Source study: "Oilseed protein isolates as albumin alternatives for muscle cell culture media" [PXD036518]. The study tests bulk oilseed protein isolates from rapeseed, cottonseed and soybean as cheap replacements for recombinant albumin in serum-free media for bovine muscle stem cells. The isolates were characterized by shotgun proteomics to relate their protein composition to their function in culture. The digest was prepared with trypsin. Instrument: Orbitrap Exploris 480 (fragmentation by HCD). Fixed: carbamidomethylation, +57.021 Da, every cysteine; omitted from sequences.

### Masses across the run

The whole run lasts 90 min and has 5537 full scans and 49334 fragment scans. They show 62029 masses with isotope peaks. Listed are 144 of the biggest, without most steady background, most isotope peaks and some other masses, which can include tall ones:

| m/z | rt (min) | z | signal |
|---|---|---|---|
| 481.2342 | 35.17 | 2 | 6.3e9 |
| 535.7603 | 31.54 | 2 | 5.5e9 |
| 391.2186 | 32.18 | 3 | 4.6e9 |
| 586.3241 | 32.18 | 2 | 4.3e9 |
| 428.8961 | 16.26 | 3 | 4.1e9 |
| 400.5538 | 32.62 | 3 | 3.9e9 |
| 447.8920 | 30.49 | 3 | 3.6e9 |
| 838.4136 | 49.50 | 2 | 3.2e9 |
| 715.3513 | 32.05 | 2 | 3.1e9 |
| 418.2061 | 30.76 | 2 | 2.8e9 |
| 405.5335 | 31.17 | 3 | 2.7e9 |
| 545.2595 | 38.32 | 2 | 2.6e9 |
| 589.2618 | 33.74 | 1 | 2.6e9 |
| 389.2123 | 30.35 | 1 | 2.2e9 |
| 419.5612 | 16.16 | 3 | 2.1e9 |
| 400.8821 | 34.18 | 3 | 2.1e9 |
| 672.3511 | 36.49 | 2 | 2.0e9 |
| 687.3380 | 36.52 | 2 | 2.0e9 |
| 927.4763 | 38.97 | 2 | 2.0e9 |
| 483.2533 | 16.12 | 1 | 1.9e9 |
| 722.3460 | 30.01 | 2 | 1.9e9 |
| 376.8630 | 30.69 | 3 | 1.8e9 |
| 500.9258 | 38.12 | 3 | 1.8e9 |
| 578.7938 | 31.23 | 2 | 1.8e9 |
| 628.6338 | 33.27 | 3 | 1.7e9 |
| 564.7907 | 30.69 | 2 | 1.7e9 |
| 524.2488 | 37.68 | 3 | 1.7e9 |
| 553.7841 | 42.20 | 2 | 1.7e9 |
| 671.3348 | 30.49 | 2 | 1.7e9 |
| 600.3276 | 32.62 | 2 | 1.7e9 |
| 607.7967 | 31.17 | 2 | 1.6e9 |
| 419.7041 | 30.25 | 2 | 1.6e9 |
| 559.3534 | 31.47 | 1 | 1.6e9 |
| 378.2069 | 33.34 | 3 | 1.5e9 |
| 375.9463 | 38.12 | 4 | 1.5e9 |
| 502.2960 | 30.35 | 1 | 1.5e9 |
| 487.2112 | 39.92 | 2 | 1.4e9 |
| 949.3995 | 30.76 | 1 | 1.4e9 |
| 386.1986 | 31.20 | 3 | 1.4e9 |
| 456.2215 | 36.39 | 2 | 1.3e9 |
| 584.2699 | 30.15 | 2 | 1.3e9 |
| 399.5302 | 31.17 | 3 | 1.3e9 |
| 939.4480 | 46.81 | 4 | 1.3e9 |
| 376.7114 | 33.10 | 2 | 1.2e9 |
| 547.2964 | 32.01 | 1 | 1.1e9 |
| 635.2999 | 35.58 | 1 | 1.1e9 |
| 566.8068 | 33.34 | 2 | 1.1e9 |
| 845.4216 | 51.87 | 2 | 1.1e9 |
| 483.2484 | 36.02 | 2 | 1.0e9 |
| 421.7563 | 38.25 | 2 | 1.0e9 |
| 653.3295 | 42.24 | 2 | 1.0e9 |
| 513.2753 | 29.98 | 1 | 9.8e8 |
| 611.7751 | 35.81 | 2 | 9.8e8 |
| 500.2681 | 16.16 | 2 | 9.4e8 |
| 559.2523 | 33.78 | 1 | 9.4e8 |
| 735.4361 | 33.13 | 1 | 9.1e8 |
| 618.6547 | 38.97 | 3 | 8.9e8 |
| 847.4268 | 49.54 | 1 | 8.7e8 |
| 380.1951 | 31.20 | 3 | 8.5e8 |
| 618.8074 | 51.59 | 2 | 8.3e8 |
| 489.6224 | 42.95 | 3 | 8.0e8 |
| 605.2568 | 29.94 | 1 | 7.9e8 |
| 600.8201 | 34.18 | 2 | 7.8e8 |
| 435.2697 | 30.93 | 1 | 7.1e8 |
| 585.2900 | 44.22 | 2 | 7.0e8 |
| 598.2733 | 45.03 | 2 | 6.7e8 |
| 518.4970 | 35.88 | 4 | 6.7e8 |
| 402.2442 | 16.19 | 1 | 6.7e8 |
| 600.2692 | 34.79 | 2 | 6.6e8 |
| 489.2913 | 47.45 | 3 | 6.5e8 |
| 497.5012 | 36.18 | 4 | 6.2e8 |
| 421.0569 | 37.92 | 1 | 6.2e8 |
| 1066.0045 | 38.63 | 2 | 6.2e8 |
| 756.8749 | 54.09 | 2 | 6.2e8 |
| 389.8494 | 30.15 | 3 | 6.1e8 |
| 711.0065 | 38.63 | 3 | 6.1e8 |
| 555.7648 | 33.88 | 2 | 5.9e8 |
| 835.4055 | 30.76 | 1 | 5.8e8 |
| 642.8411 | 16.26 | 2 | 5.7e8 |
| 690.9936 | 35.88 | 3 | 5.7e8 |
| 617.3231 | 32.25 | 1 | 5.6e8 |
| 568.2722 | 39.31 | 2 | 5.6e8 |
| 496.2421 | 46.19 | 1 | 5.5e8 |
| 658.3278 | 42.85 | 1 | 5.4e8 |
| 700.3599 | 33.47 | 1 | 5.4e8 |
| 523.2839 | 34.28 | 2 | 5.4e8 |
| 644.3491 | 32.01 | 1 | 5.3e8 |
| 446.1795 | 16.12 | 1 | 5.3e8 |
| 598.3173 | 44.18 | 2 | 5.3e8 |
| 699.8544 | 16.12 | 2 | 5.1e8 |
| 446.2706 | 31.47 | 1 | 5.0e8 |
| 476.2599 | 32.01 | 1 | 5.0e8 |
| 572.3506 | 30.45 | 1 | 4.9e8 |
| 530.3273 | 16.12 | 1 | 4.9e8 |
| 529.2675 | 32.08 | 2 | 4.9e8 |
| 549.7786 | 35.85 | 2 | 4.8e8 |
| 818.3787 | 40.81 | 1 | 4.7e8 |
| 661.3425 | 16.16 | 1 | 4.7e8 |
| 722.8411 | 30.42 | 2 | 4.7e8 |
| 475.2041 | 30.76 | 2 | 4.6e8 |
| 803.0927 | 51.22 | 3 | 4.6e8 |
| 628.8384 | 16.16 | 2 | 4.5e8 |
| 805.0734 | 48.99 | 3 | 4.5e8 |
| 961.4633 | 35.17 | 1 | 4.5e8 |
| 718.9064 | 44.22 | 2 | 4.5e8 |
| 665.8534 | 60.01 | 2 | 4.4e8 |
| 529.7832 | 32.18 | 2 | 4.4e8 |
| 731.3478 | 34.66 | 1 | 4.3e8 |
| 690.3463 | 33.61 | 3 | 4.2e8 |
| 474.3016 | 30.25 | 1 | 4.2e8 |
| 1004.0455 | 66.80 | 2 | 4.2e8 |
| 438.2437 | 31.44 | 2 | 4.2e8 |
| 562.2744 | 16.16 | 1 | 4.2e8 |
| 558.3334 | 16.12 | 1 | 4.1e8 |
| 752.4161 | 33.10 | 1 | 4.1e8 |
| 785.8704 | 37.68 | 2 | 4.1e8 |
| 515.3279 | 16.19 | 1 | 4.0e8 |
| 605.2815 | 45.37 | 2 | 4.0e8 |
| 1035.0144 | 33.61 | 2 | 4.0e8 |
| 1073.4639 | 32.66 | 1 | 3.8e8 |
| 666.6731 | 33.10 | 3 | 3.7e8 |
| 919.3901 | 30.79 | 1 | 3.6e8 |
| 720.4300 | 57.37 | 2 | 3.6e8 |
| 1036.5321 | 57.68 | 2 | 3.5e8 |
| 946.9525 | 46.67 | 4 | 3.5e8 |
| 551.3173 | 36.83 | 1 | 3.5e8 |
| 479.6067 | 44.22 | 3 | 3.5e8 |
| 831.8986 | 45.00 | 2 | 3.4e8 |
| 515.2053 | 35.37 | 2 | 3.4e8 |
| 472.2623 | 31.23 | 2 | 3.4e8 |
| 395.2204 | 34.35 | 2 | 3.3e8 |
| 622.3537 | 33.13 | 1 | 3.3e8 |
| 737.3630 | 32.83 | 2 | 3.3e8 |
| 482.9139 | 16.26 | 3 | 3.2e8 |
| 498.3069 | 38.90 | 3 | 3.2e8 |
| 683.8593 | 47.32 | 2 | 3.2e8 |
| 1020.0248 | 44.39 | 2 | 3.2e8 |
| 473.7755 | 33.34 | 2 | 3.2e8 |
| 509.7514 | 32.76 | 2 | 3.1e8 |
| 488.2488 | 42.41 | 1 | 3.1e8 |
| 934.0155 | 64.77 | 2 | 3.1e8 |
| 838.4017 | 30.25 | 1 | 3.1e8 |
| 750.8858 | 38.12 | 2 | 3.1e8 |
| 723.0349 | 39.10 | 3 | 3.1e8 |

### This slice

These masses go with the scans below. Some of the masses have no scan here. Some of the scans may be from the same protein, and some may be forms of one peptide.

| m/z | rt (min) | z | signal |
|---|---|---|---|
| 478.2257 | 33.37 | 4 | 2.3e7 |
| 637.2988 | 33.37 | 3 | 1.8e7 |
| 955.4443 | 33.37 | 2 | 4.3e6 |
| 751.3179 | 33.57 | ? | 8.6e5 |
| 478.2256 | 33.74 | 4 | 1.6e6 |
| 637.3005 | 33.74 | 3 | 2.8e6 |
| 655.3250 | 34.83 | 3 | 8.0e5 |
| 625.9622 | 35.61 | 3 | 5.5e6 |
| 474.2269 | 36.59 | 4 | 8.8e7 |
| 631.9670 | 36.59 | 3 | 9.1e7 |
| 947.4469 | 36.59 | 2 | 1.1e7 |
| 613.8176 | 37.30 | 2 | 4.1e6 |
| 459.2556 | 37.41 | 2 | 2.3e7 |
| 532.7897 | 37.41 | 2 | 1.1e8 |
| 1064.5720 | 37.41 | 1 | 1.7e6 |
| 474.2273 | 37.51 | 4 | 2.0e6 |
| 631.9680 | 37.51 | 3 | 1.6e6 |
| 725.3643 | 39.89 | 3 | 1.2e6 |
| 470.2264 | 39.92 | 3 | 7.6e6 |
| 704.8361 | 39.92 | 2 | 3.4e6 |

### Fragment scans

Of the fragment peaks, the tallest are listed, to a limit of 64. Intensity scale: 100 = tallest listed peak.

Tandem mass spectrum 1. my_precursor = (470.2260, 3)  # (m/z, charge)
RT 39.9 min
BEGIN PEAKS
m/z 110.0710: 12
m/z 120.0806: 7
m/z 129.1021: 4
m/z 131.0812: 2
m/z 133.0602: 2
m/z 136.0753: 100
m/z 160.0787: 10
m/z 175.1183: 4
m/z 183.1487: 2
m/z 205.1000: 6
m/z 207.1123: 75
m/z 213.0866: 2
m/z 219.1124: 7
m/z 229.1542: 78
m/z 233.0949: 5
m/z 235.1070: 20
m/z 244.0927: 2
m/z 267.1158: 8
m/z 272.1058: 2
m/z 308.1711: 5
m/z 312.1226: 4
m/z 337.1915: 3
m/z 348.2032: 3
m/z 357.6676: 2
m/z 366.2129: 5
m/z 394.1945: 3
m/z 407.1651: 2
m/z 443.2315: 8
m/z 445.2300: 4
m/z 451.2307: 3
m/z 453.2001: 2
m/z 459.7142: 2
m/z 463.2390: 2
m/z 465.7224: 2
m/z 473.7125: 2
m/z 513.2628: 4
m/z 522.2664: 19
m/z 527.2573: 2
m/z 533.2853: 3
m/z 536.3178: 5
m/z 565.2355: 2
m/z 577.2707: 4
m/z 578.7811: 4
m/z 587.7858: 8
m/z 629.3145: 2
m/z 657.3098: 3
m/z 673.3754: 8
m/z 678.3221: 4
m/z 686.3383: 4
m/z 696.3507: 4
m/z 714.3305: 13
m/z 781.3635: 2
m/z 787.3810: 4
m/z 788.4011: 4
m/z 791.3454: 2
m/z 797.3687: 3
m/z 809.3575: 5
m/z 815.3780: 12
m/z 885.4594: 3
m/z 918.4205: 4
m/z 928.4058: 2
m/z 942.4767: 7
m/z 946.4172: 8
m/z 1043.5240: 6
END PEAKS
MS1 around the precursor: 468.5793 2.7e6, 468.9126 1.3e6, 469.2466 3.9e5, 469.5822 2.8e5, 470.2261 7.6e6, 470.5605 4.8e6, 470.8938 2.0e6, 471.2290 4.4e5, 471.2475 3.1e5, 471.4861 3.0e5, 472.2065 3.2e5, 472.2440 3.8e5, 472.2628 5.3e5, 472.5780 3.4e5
Top hit: AYMTGPDHGIHPL (confident, 99%)
Annotated peaks: y2 = 229.1542 | y3 = 366.2129 | y5 = 536.3178 | y6 = 673.3754 | y6++ = 337.1915 | y7 = 788.4011 | y8 = 885.4594 | y8++ = 443.2315 | y9 = 942.4767 | y10 = 1043.5240 | y10++ = 522.2664 | y11++ = 587.7858 | b2 = 235.1070 | y3-H2O = 348.2032 | y10-H2O++ = 513.2628 | y11-H2O++ = 578.7811 | a2 = 207.1123 | internal MT-CO = 205.1000 | internal PD = 213.0866 | internal MT = 233.0949 | internal HGI = 308.1711 | internal GPDH = 407.1651 | internal HGIH = 445.2300 | internal PDHGIH = 657.3098 | imm(H) = 110.0710 | imm(Y) = 136.0753

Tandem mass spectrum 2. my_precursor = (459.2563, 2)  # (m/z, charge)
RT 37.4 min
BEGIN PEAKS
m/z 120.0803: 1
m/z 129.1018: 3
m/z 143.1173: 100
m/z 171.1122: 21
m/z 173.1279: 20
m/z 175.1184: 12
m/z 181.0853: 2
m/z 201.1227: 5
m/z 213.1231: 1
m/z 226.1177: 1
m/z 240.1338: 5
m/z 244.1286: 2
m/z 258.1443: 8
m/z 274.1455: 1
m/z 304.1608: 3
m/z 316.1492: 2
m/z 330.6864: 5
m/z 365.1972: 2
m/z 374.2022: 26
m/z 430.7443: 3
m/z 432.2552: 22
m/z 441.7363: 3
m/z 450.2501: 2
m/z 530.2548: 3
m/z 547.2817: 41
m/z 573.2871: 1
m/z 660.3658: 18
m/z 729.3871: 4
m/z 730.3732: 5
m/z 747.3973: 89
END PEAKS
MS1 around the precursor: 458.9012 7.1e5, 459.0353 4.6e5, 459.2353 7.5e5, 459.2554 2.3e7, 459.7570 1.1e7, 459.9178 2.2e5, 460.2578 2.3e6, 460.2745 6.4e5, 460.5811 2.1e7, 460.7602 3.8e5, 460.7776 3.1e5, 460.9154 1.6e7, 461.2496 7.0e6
Top hit: GISIDKER (confident, 99%)
Annotated peaks: y1 = 175.1184 | y2 = 304.1608 | y3 = 432.2552 | y4 = 547.2817 | y4++ = 274.1455 | y5 = 660.3658 | y5++ = 330.6864 | y6 = 747.3973 | y6++ = 374.2022 | y7++ = 430.7443 | b2 = 171.1122 | b3 = 258.1443 | y4-NH3 = 530.2548 | y6-H2O = 729.3871 | y6-NH3 = 730.3732 | y6-H2O++ = 365.1972 | b3-H2O = 240.1338 | a2 = 143.1173 | prec-H2O++ = 450.2501 | internal IS-CO = 173.1279 | internal IS = 201.1227 | internal DK = 244.1286 | internal SID = 316.1492

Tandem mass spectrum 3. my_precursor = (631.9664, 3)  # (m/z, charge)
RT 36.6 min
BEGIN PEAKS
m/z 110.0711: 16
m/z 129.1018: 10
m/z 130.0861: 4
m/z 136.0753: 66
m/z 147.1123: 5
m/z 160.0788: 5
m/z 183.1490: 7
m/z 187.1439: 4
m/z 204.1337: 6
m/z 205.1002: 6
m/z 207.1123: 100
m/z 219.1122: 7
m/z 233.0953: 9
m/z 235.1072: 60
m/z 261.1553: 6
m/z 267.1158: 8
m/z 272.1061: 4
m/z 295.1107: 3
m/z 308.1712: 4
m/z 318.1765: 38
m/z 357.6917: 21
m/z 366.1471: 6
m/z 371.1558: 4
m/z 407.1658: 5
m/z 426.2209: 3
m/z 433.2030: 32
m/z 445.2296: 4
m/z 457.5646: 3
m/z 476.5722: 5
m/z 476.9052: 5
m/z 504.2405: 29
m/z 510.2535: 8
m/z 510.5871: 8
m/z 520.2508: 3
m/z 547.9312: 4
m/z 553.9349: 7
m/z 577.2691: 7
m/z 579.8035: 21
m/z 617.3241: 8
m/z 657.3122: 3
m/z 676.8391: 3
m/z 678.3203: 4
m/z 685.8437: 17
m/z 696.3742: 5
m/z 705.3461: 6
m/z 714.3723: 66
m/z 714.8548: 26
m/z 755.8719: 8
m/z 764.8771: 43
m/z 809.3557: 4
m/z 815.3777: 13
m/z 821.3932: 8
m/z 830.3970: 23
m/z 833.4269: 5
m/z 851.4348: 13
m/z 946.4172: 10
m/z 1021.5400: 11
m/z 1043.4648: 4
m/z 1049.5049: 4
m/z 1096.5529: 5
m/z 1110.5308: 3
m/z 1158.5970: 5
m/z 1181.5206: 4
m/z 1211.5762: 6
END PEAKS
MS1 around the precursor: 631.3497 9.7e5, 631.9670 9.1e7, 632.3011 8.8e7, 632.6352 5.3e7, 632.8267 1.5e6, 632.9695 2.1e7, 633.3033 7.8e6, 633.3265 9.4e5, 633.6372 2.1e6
Relative to scan 1, the neutral mass is about 485.22 Da heavier. Shared peaks include scan 1's b2. Shifted by that mass, divided by the ion's charge: that scan's y2 to 714.3723 (y8 here), y3 to 851.4348 (y9 here), y5 to 1021.5400 (y11 here), y6 to 1158.5970 (y12 here), y6++ to 579.8035 (y12++ here).
Top hit: AYMTGPDHGIHPLAN[Deamidated]GGGK (confident, 99%)
Annotated peaks: y1 = 147.1123 | y2 = 204.1337 | y3 = 261.1553 | y4 = 318.1765 | y5 = 433.2030 | y6 = 504.2405 | y7 = 617.3241 | y8 = 714.3723 | y8++ = 357.6917 | y9 = 851.4348 | y9++ = 426.2209 | y11 = 1021.5400 | y12 = 1158.5970 | y12++ = 579.8035 | y14++ = 685.8437 | y16++ = 764.8771 | y16+++ = 510.2535 | y17++ = 830.3970 | y17+++ = 553.9349 | b2 = 235.1072 | b3 = 366.1471 | b10 = 1043.4648 | y1-H2O = 129.1018 | y1-NH3 = 130.0861 | y14-H2O++ = 676.8391 | y15-H2O++ = 705.3461 | y16-H2O++ = 755.8719 | y17-H2O++ = 821.3932 | a2 = 207.1123 | internal MT-CO = 205.1002 | internal MT = 233.0953 | internal YM-CO = 267.1158 | internal YM = 295.1107 | internal HGI = 308.1712 | internal TGPD = 371.1558 | internal GPDH = 407.1658 | internal HGIH = 445.2296 | internal PDHGI = 520.2508 | internal PDHGIH = 657.3122 | imm(H) = 110.0711 | imm(Y) = 136.0753 | y16+++ isotope = 510.5871

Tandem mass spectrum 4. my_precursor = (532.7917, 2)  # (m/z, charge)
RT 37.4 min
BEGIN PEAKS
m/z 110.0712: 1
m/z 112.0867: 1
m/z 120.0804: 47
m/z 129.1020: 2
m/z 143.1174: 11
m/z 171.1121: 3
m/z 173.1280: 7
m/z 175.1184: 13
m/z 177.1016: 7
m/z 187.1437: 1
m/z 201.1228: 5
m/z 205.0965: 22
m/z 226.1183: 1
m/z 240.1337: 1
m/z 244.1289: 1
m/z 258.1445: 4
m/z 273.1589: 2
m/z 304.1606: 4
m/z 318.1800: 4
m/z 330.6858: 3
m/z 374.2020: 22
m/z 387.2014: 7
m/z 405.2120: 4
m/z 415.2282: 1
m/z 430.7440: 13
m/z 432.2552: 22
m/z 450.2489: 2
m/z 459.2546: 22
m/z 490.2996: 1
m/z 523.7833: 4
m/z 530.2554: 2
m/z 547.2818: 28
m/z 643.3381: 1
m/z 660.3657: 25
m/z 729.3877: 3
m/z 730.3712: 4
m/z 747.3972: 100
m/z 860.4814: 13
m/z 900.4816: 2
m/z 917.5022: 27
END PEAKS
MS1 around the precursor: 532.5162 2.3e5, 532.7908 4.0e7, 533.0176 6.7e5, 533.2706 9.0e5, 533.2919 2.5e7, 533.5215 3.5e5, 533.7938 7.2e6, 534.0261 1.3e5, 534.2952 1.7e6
Relative to scan 2, this peptide measures about 147.07 Da heavier. The two peak together, so the shorter may have broken off the longer in the ion source. Recurring here: scan 2's y2, y3, y4, y5, y5++, y6, y6++ and y7++. Shifted by that mass: scan 2's b2 to 318.1800 (b3 here), b3 to 405.2120 (b4 here).
Top hit: FGISIDKER (confident, 99%)
Annotated peaks: y1 = 175.1184 | y2 = 304.1606 | y3 = 432.2552 | y4 = 547.2818 | y5 = 660.3657 | y5++ = 330.6858 | y6 = 747.3972 | y6++ = 374.2020 | y7 = 860.4814 | y7++ = 430.7440 | y8 = 917.5022 | y8++ = 459.2546 | b2 = 205.0965 | b3 = 318.1800 | b4 = 405.2120 | y3-NH3 = 415.2282 | y4-NH3 = 530.2554 | y5-NH3 = 643.3381 | y6-H2O = 729.3877 | y6-NH3 = 730.3712 | y8-NH3 = 900.4816 | y8-H2O++ = 450.2489 | b4-H2O = 387.2014 | a2 = 177.1016 | prec-H2O++ = 523.7833 | internal GI-CO = 143.1174 | internal GI = 171.1121 | internal IS-CO = 173.1280 | internal IS = 201.1228 | internal KE-H2O = 240.1337 | internal DK = 244.1289 | internal KE = 258.1445 | imm(R-NH3) = 112.0867 | imm(F) = 120.0804

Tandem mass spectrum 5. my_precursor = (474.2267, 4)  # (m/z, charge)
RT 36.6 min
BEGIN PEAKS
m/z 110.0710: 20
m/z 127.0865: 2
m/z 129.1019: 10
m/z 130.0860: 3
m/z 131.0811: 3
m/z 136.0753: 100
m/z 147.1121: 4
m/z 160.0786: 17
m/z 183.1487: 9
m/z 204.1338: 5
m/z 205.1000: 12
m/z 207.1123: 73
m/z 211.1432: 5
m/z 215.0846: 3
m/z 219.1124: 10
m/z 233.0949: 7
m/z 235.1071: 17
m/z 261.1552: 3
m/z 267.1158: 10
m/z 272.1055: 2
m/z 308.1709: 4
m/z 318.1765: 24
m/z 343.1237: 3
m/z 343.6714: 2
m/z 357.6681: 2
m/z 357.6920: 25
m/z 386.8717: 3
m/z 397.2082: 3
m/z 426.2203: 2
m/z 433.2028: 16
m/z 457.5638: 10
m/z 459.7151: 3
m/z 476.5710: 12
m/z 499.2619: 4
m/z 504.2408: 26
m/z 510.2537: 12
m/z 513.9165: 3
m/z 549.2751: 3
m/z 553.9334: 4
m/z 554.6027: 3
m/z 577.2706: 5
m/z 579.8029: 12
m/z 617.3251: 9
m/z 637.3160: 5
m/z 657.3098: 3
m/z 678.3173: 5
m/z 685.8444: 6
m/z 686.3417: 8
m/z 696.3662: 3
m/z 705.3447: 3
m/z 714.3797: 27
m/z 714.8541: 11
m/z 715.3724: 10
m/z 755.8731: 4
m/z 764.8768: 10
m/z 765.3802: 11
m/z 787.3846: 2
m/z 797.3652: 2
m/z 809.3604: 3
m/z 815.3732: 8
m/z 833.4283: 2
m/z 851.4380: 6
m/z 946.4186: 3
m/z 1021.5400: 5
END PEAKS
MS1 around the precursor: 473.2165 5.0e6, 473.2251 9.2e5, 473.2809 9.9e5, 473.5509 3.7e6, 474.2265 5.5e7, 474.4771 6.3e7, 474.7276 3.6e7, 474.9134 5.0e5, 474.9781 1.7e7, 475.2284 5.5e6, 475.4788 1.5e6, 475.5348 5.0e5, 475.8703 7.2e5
The same neutral mass as scan 3, at another charge and at about the same time. Shared peaks include scan 3's y9, y9++, y11, y12++, y14++, y16++, y16+++ and y17+++.
Top hit: AYMTGPDHGIHPLAN[Deamidated]GGGK (confident, 99%)
Annotated peaks: y1 = 147.1121 | y2 = 204.1338 | y3 = 261.1552 | y3++ = 131.0811 | y4 = 318.1765 | y5 = 433.2028 | y6 = 504.2408 | y7 = 617.3251 | y8 = 714.3797 | y8++ = 357.6920 | y9 = 851.4380 | y9++ = 426.2203 | y11 = 1021.5400 | y12++ = 579.8029 | y12+++ = 386.8717 | y13++ = 637.3160 | y14++ = 685.8444 | y14+++ = 457.5638 | y15+++ = 476.5710 | y16++ = 764.8768 | y16+++ = 510.2537 | y17+++ = 553.9334 | b2 = 235.1071 | y1-H2O = 129.1019 | y1-NH3 = 130.0860 | y15-H2O++ = 705.3447 | y16-H2O++ = 755.8731 | a2 = 207.1123 | internal PL-CO = 183.1487 | internal MT-CO = 205.1000 | internal PL = 211.1432 | internal MT-H2O = 215.0846 | internal MT = 233.0949 | internal HGI = 308.1709 | internal PLAN[Deamidated] = 397.2082 | internal PDHGIH = 657.3098 | imm(H) = 110.0710 | imm(Y) = 136.0753 | y14++ isotope = 686.3417 | y16++ isotope = 765.3802

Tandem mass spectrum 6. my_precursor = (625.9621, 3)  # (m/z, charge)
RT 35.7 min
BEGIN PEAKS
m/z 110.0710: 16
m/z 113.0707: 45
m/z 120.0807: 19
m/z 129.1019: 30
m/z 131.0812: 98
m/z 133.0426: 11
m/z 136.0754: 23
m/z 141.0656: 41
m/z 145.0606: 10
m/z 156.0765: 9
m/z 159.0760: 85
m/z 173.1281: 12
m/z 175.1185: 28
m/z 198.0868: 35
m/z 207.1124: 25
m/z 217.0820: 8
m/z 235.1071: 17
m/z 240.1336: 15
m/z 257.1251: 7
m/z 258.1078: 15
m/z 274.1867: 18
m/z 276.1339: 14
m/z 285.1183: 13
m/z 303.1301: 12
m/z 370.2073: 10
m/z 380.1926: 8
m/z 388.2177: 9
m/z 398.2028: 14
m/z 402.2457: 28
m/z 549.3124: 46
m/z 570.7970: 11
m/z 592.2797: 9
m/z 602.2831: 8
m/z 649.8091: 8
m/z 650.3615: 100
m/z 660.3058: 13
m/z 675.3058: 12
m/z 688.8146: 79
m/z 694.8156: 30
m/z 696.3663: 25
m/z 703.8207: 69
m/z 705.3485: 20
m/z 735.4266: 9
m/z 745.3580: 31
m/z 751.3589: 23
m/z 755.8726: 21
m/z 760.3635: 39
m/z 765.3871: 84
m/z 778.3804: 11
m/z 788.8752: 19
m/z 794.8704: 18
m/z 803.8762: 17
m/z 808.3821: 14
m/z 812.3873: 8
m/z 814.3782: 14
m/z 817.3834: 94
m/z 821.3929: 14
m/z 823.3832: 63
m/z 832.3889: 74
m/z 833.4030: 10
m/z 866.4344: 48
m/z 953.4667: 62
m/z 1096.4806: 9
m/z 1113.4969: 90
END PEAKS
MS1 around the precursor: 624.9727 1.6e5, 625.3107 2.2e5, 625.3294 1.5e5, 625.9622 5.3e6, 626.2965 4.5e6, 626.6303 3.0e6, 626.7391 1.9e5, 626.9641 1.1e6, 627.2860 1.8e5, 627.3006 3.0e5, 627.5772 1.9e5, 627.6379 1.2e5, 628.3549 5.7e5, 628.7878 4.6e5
Top hit: AYMTGPDHGIHPLAN[Ammonia-loss]GGGK (unlikely, 30%); or none of these (likely, 70%)
Annotated peaks: y3++ = 131.0812 | y8 = 696.3663 | y12++ = 570.7970 | y15++ = 705.3485 | y16++ = 755.8726 | y17++ = 821.3929 | y18+++ = 602.2831 | b2 = 235.1071 | y1-H2O = 129.1019 | y17-H2O++ = 812.3873 | a2 = 207.1124 | imm(H) = 110.0710 | imm(Y) = 136.0754

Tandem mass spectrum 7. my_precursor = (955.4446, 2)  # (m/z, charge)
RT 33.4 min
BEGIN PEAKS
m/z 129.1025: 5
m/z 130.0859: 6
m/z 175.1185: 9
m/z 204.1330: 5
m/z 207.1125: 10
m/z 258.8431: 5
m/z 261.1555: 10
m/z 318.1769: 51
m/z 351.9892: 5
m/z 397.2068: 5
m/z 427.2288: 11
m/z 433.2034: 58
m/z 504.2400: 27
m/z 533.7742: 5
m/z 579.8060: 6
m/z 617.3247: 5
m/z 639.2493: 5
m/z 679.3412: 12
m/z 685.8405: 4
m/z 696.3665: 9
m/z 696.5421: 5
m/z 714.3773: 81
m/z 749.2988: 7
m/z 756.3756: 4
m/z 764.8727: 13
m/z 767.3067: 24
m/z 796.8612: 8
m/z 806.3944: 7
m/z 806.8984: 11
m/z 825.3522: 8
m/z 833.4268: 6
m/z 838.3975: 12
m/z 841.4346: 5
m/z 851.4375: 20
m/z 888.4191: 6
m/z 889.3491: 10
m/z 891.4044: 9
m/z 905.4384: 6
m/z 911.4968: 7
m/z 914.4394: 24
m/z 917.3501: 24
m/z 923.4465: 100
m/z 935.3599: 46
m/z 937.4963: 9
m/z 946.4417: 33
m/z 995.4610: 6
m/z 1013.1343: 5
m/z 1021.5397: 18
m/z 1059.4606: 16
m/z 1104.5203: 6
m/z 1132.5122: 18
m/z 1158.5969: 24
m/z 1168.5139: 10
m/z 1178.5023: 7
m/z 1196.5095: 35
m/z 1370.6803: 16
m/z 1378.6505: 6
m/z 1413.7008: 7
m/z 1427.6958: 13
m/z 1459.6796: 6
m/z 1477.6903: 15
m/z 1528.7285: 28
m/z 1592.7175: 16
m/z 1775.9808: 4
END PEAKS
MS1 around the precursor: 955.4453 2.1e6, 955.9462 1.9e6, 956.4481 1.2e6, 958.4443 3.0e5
Compared with scan 5, this peptide measures about 16.00 Da heavier. The peaks in common include that scan's y6, y7, y8, y9, y11, y12++, y14++ and y16++.
Top hit: AYM[Oxidation]TGPDHGIHPLAN[Deamidated]GGGK (confident, 99%)
Annotated peaks: y2 = 204.1330 | y3 = 261.1555 | y4 = 318.1769 | y5 = 433.2034 | y6 = 504.2400 | y7 = 617.3247 | y8 = 714.3773 | y9 = 851.4375 | y11 = 1021.5397 | y12 = 1158.5969 | y12++ = 579.8060 | y14 = 1370.6803 | y14++ = 685.8405 | y15 = 1427.6958 | y16++ = 764.8727 | y17++ = 838.3975 | b8 = 889.3491 | b10 = 1059.4606 | b11 = 1196.5095 | b14 = 1477.6903 | b15 = 1592.7175 | b15++ = 796.8612 | y1-H2O = 129.1025 | y1-NH3 = 130.0859 | y17-CH4SO++ = 806.3944 | b8-CH4SO = 825.3522 | b10-CH4SO = 995.4610 | b11-CH4SO = 1132.5122 | b11-H2O = 1178.5023 | b14-H2O = 1459.6796 | a2 = 207.1125 | a11 = 1168.5139 | prec-CH4SO++ = 923.4465 | prec-H2O++ = 946.4417 | internal PLAN[Deamidated] = 397.2068 | y17-CH4SO++ isotope = 806.8984

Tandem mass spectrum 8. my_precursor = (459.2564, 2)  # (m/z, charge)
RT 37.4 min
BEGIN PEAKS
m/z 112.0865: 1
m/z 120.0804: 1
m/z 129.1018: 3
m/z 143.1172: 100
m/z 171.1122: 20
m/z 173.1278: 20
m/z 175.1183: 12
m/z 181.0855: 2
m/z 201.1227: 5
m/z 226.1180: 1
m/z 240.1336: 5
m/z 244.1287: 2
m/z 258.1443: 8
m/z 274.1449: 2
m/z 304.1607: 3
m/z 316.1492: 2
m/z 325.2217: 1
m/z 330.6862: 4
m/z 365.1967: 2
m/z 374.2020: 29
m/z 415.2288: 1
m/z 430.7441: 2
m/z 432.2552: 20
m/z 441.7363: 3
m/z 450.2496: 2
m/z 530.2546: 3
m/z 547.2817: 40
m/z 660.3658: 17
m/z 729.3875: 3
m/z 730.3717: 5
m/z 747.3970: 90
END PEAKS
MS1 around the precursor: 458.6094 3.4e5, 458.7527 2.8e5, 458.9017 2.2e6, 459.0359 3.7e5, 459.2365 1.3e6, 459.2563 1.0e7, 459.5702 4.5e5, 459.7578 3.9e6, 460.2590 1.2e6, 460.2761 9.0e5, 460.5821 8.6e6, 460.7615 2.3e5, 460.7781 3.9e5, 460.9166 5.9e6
The same precursor as scan 2 and at about the same time. Shared peaks include scan 2's y3, y4, y4++, y5, y5++, y6, y6++ and y7++.
Top hit: GISIDKER (confident, 99%)
Annotated peaks: y1 = 175.1183 | y2 = 304.1607 | y3 = 432.2552 | y4 = 547.2817 | y4++ = 274.1449 | y5 = 660.3658 | y5++ = 330.6862 | y6 = 747.3970 | y6++ = 374.2020 | y7++ = 430.7441 | b2 = 171.1122 | b3 = 258.1443 | y3-NH3 = 415.2288 | y4-NH3 = 530.2546 | y6-H2O = 729.3875 | y6-NH3 = 730.3717 | y6-H2O++ = 365.1967 | b3-H2O = 240.1336 | a2 = 143.1172 | prec-H2O++ = 450.2496 | internal IS-CO = 173.1278 | internal IS = 201.1227 | internal DK = 244.1287 | internal SID = 316.1492 | imm(R-NH3) = 112.0865

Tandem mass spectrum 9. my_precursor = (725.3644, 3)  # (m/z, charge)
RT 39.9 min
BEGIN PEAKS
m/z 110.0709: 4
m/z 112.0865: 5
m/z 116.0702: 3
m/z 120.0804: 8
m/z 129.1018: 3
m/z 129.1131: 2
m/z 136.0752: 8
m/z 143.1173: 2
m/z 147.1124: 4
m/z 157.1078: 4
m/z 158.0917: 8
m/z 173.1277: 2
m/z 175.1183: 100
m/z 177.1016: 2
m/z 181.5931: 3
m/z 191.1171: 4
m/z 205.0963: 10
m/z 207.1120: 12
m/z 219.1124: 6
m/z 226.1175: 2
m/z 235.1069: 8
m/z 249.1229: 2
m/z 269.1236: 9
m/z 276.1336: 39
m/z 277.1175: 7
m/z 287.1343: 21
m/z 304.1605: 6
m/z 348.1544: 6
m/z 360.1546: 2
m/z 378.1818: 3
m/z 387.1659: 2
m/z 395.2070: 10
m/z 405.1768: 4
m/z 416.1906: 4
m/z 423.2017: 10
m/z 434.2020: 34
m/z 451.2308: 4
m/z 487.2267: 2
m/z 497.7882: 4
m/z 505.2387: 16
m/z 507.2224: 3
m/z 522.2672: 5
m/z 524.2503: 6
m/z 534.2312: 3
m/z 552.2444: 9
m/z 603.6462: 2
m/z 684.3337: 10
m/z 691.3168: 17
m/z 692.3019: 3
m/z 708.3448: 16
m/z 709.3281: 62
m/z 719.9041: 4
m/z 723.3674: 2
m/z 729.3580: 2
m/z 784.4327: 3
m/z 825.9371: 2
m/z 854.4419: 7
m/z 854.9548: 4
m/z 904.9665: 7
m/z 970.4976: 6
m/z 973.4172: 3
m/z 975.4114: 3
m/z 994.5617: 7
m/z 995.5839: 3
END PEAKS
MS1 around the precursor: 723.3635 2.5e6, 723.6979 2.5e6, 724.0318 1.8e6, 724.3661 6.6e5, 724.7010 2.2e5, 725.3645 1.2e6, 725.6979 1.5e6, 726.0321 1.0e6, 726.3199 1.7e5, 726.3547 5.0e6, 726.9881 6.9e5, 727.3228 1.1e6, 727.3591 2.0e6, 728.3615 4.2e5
Top hit: AYMTGPDHGIHPLAN[Ammonia-loss]GGGKGLK (unlikely, 35%); or none of these (likely, 65%)
Annotated peaks: y1 = 147.1124 | y9 = 784.4327 | y11 = 994.5617 | y11++ = 497.7882 | y15++ = 719.9041 | y17++ = 825.9371 | y18++ = 854.4419 | y19++ = 904.9665 | y19+++ = 603.6462 | y20++ = 970.4976 | b2 = 235.1069 | y1-H2O = 129.1018 | a2 = 207.1120 | imm(H) = 110.0709 | imm(Y) = 136.0752

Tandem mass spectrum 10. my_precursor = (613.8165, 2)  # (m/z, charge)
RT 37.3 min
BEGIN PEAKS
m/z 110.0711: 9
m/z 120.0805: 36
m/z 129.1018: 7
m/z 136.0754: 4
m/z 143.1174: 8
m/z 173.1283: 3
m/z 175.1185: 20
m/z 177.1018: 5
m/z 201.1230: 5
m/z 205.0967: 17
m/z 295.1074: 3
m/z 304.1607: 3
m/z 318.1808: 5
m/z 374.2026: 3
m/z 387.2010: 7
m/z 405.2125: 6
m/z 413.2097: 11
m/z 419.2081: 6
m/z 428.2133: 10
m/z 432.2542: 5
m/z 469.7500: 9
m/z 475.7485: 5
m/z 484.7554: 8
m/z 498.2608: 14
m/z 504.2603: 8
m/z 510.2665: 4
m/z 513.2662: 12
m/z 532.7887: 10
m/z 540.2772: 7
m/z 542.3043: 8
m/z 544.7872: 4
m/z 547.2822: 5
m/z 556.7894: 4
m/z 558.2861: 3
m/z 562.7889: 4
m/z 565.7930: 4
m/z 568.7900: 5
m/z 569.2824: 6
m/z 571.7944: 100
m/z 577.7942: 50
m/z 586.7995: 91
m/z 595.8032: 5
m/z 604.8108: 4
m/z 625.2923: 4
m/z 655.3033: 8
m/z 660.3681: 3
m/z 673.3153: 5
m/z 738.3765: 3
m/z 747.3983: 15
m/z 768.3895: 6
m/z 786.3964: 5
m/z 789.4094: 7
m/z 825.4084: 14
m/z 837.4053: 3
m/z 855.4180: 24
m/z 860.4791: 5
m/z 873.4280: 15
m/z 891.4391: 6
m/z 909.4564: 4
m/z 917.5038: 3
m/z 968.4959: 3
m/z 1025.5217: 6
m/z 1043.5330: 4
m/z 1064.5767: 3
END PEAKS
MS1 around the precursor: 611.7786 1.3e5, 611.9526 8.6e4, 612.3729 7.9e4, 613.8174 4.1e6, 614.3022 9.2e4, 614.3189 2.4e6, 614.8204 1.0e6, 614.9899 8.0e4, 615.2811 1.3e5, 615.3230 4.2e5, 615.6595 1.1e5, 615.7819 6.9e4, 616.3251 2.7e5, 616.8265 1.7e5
Top hit: unidentified

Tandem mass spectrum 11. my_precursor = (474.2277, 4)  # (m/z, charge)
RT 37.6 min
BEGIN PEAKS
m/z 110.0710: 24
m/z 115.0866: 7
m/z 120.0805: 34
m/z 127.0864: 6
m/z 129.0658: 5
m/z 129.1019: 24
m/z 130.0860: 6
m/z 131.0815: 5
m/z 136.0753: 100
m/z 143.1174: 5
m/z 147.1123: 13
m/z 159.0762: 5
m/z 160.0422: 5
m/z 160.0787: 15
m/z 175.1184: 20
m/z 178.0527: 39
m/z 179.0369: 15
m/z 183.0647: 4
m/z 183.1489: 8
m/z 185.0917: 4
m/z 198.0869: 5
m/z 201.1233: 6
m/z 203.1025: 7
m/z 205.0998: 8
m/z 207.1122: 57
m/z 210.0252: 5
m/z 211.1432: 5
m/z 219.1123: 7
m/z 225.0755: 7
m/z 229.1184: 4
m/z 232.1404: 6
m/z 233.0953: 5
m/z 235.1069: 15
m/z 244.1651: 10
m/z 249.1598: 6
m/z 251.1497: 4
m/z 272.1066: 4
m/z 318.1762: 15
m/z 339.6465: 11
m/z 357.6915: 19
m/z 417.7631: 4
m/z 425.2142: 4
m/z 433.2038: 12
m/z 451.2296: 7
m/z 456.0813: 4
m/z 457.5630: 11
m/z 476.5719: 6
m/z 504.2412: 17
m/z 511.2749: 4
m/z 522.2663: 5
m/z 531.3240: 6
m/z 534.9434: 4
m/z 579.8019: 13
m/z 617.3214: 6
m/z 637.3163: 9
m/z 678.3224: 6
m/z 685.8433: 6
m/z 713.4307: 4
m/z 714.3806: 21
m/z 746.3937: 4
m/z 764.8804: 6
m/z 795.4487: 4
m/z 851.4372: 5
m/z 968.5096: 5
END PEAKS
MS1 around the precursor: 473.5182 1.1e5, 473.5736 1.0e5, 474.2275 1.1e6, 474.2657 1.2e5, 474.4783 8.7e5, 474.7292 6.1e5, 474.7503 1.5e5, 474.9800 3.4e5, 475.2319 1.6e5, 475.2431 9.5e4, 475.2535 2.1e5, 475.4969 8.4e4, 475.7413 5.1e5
Same precursor as scan 5. Recurring here: that scan's y8++, y9, y12++, y13++, y14++, y14+++, y15+++ and y16++.
Top hit: AYMTGPDHGIHPLAN[Deamidated]GGGK (confident, 99%)
Annotated peaks: y1 = 147.1123 | y3++ = 131.0815 | y4 = 318.1762 | y5 = 433.2038 | y6 = 504.2412 | y7 = 617.3214 | y8 = 714.3806 | y8++ = 357.6915 | y9 = 851.4372 | y11++ = 511.2749 | y12++ = 579.8019 | y13++ = 637.3163 | y13+++ = 425.2142 | y14++ = 685.8433 | y14+++ = 457.5630 | y15+++ = 476.5719 | y16++ = 764.8804 | b2 = 235.1069 | y1-H2O = 129.1019 | y1-NH3 = 130.0860 | a2 = 207.1122 | internal TG = 159.0762 | internal PL-CO = 183.1489 | internal MT-CO = 205.0998 | internal PL = 211.1432 | internal MT = 233.0953 | internal IH = 251.1497 | imm(H) = 110.0710 | imm(Y) = 136.0753

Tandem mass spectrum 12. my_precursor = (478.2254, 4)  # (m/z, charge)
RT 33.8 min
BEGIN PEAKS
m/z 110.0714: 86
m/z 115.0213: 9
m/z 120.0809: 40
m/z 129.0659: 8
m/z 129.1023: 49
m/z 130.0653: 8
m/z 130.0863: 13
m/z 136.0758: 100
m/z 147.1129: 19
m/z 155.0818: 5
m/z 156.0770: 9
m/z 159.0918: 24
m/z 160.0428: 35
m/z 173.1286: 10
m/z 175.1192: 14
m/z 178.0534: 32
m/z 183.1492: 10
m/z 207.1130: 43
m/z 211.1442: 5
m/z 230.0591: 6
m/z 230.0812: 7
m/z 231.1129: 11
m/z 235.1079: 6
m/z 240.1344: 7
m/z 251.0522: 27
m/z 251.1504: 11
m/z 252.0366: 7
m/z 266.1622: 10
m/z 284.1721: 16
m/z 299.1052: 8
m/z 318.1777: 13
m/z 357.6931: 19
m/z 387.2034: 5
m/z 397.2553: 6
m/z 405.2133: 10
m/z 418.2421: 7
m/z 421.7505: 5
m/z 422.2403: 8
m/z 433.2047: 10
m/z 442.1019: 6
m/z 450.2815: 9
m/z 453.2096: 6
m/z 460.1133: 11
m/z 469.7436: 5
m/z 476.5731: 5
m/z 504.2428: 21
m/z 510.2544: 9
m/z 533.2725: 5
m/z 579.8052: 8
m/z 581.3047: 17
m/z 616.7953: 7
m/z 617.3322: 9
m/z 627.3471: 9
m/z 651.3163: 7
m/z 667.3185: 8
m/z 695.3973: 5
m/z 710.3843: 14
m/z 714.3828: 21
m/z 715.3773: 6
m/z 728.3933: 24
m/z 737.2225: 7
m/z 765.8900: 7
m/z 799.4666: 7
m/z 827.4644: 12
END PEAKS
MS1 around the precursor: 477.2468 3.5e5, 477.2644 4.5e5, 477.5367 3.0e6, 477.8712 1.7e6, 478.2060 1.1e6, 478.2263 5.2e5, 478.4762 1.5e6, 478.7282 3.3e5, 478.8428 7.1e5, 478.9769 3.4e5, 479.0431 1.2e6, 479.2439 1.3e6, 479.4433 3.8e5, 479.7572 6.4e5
The same neutral mass as scan 7, in a different charge state and at about the same time. The peaks in common include scan 7's y4, y5, y6, y7, y8 and y12++.
Top hit: AYM[Oxidation]TGPDHGIHPLAN[Deamidated]GGGK (probable, 90%); or AYMTGP[Oxidation]DHGIHPLAN[Deamidated]GGGK (unlikely, 5%)
Annotated peaks, assuming the first: y1 = 147.1129 | y4 = 318.1777 | y5 = 433.2047 | y6 = 504.2428 | y7 = 617.3322 | y8 = 714.3828 | y8++ = 357.6931 | y12++ = 579.8052 | y15+++ = 476.5731 | y16+++ = 510.2544 | b2 = 235.1079 | y1-H2O = 129.1023 | y1-NH3 = 130.0863 | a2 = 207.1130 | imm(H) = 110.0714 | imm(Y) = 136.0758

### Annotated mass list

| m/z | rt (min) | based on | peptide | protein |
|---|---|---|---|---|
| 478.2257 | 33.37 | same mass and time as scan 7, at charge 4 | AYM[Oxidation]TGPDHGIHPLAN[Deamidated]GGGK | BnaC05g03600D protein (A0A078FAS4) |
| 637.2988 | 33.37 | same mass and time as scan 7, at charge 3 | AYM[Oxidation]TGPDHGIHPLAN[Deamidated]GGGK | BnaC05g03600D protein (A0A078FAS4) |
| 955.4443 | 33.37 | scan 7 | AYM[Oxidation]TGPDHGIHPLAN[Deamidated]GGGK | BnaC05g03600D protein (A0A078FAS4) |
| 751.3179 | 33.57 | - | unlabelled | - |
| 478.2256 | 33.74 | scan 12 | AYM[Oxidation]TGPDHGIHPLAN[Deamidated]GGGK (site uncertain) | BnaC05g03600D protein (A0A078FAS4) |
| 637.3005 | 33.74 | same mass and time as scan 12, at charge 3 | AYM[Oxidation]TGPDHGIHPLAN[Deamidated]GGGK (site uncertain) | BnaC05g03600D protein (A0A078FAS4) |
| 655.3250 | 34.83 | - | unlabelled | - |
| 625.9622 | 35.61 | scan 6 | AYMTGPDHGIHPLAN[Ammonia-loss]GGGK (only a guess) | BnaC05g03600D protein (A0A078FAS4), if the peptide is right |
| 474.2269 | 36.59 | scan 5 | AYMTGPDHGIHPLAN[Deamidated]GGGK | BnaC05g03600D protein (A0A078FAS4) |
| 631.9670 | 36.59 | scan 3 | AYMTGPDHGIHPLAN[Deamidated]GGGK | BnaC05g03600D protein (A0A078FAS4) |
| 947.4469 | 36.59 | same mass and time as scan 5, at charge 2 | AYMTGPDHGIHPLAN[Deamidated]GGGK | BnaC05g03600D protein (A0A078FAS4) |
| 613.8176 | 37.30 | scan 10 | unlabelled | - |
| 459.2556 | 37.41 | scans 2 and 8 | GISIDKER | BnaC05g03600D protein (A0A078FAS4) |
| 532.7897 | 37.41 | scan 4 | FGISIDKER | BnaC05g03600D protein (A0A078FAS4) |
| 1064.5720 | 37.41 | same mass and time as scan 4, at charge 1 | FGISIDKER | BnaC05g03600D protein (A0A078FAS4) |
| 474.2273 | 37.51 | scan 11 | AYMTGPDHGIHPLAN[Deamidated]GGGK | BnaC05g03600D protein (A0A078FAS4) |
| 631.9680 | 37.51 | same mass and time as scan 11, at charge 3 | AYMTGPDHGIHPLAN[Deamidated]GGGK | BnaC05g03600D protein (A0A078FAS4) |
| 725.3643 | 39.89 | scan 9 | AYMTGPDHGIHPLAN[Ammonia-loss]GGGKGLK (only a guess) | BnaC05g03600D protein (A0A078FAS4), if the peptide is right |
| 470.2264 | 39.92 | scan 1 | AYMTGPDHGIHPL | BnaC05g03600D protein (A0A078FAS4) |
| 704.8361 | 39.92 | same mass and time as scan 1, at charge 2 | AYMTGPDHGIHPL | BnaC05g03600D protein (A0A078FAS4) |

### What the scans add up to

- Scans 1, 2, 3, 4, 5, 7, 8, 11 and 12: 4 peptides of BnaC05g03600D protein (BnaC05g03600D, A0A078FAS4). These scans cover residues 189-197 and 201-219 of its 241 residues. Scans 6 and 9 may belong here too.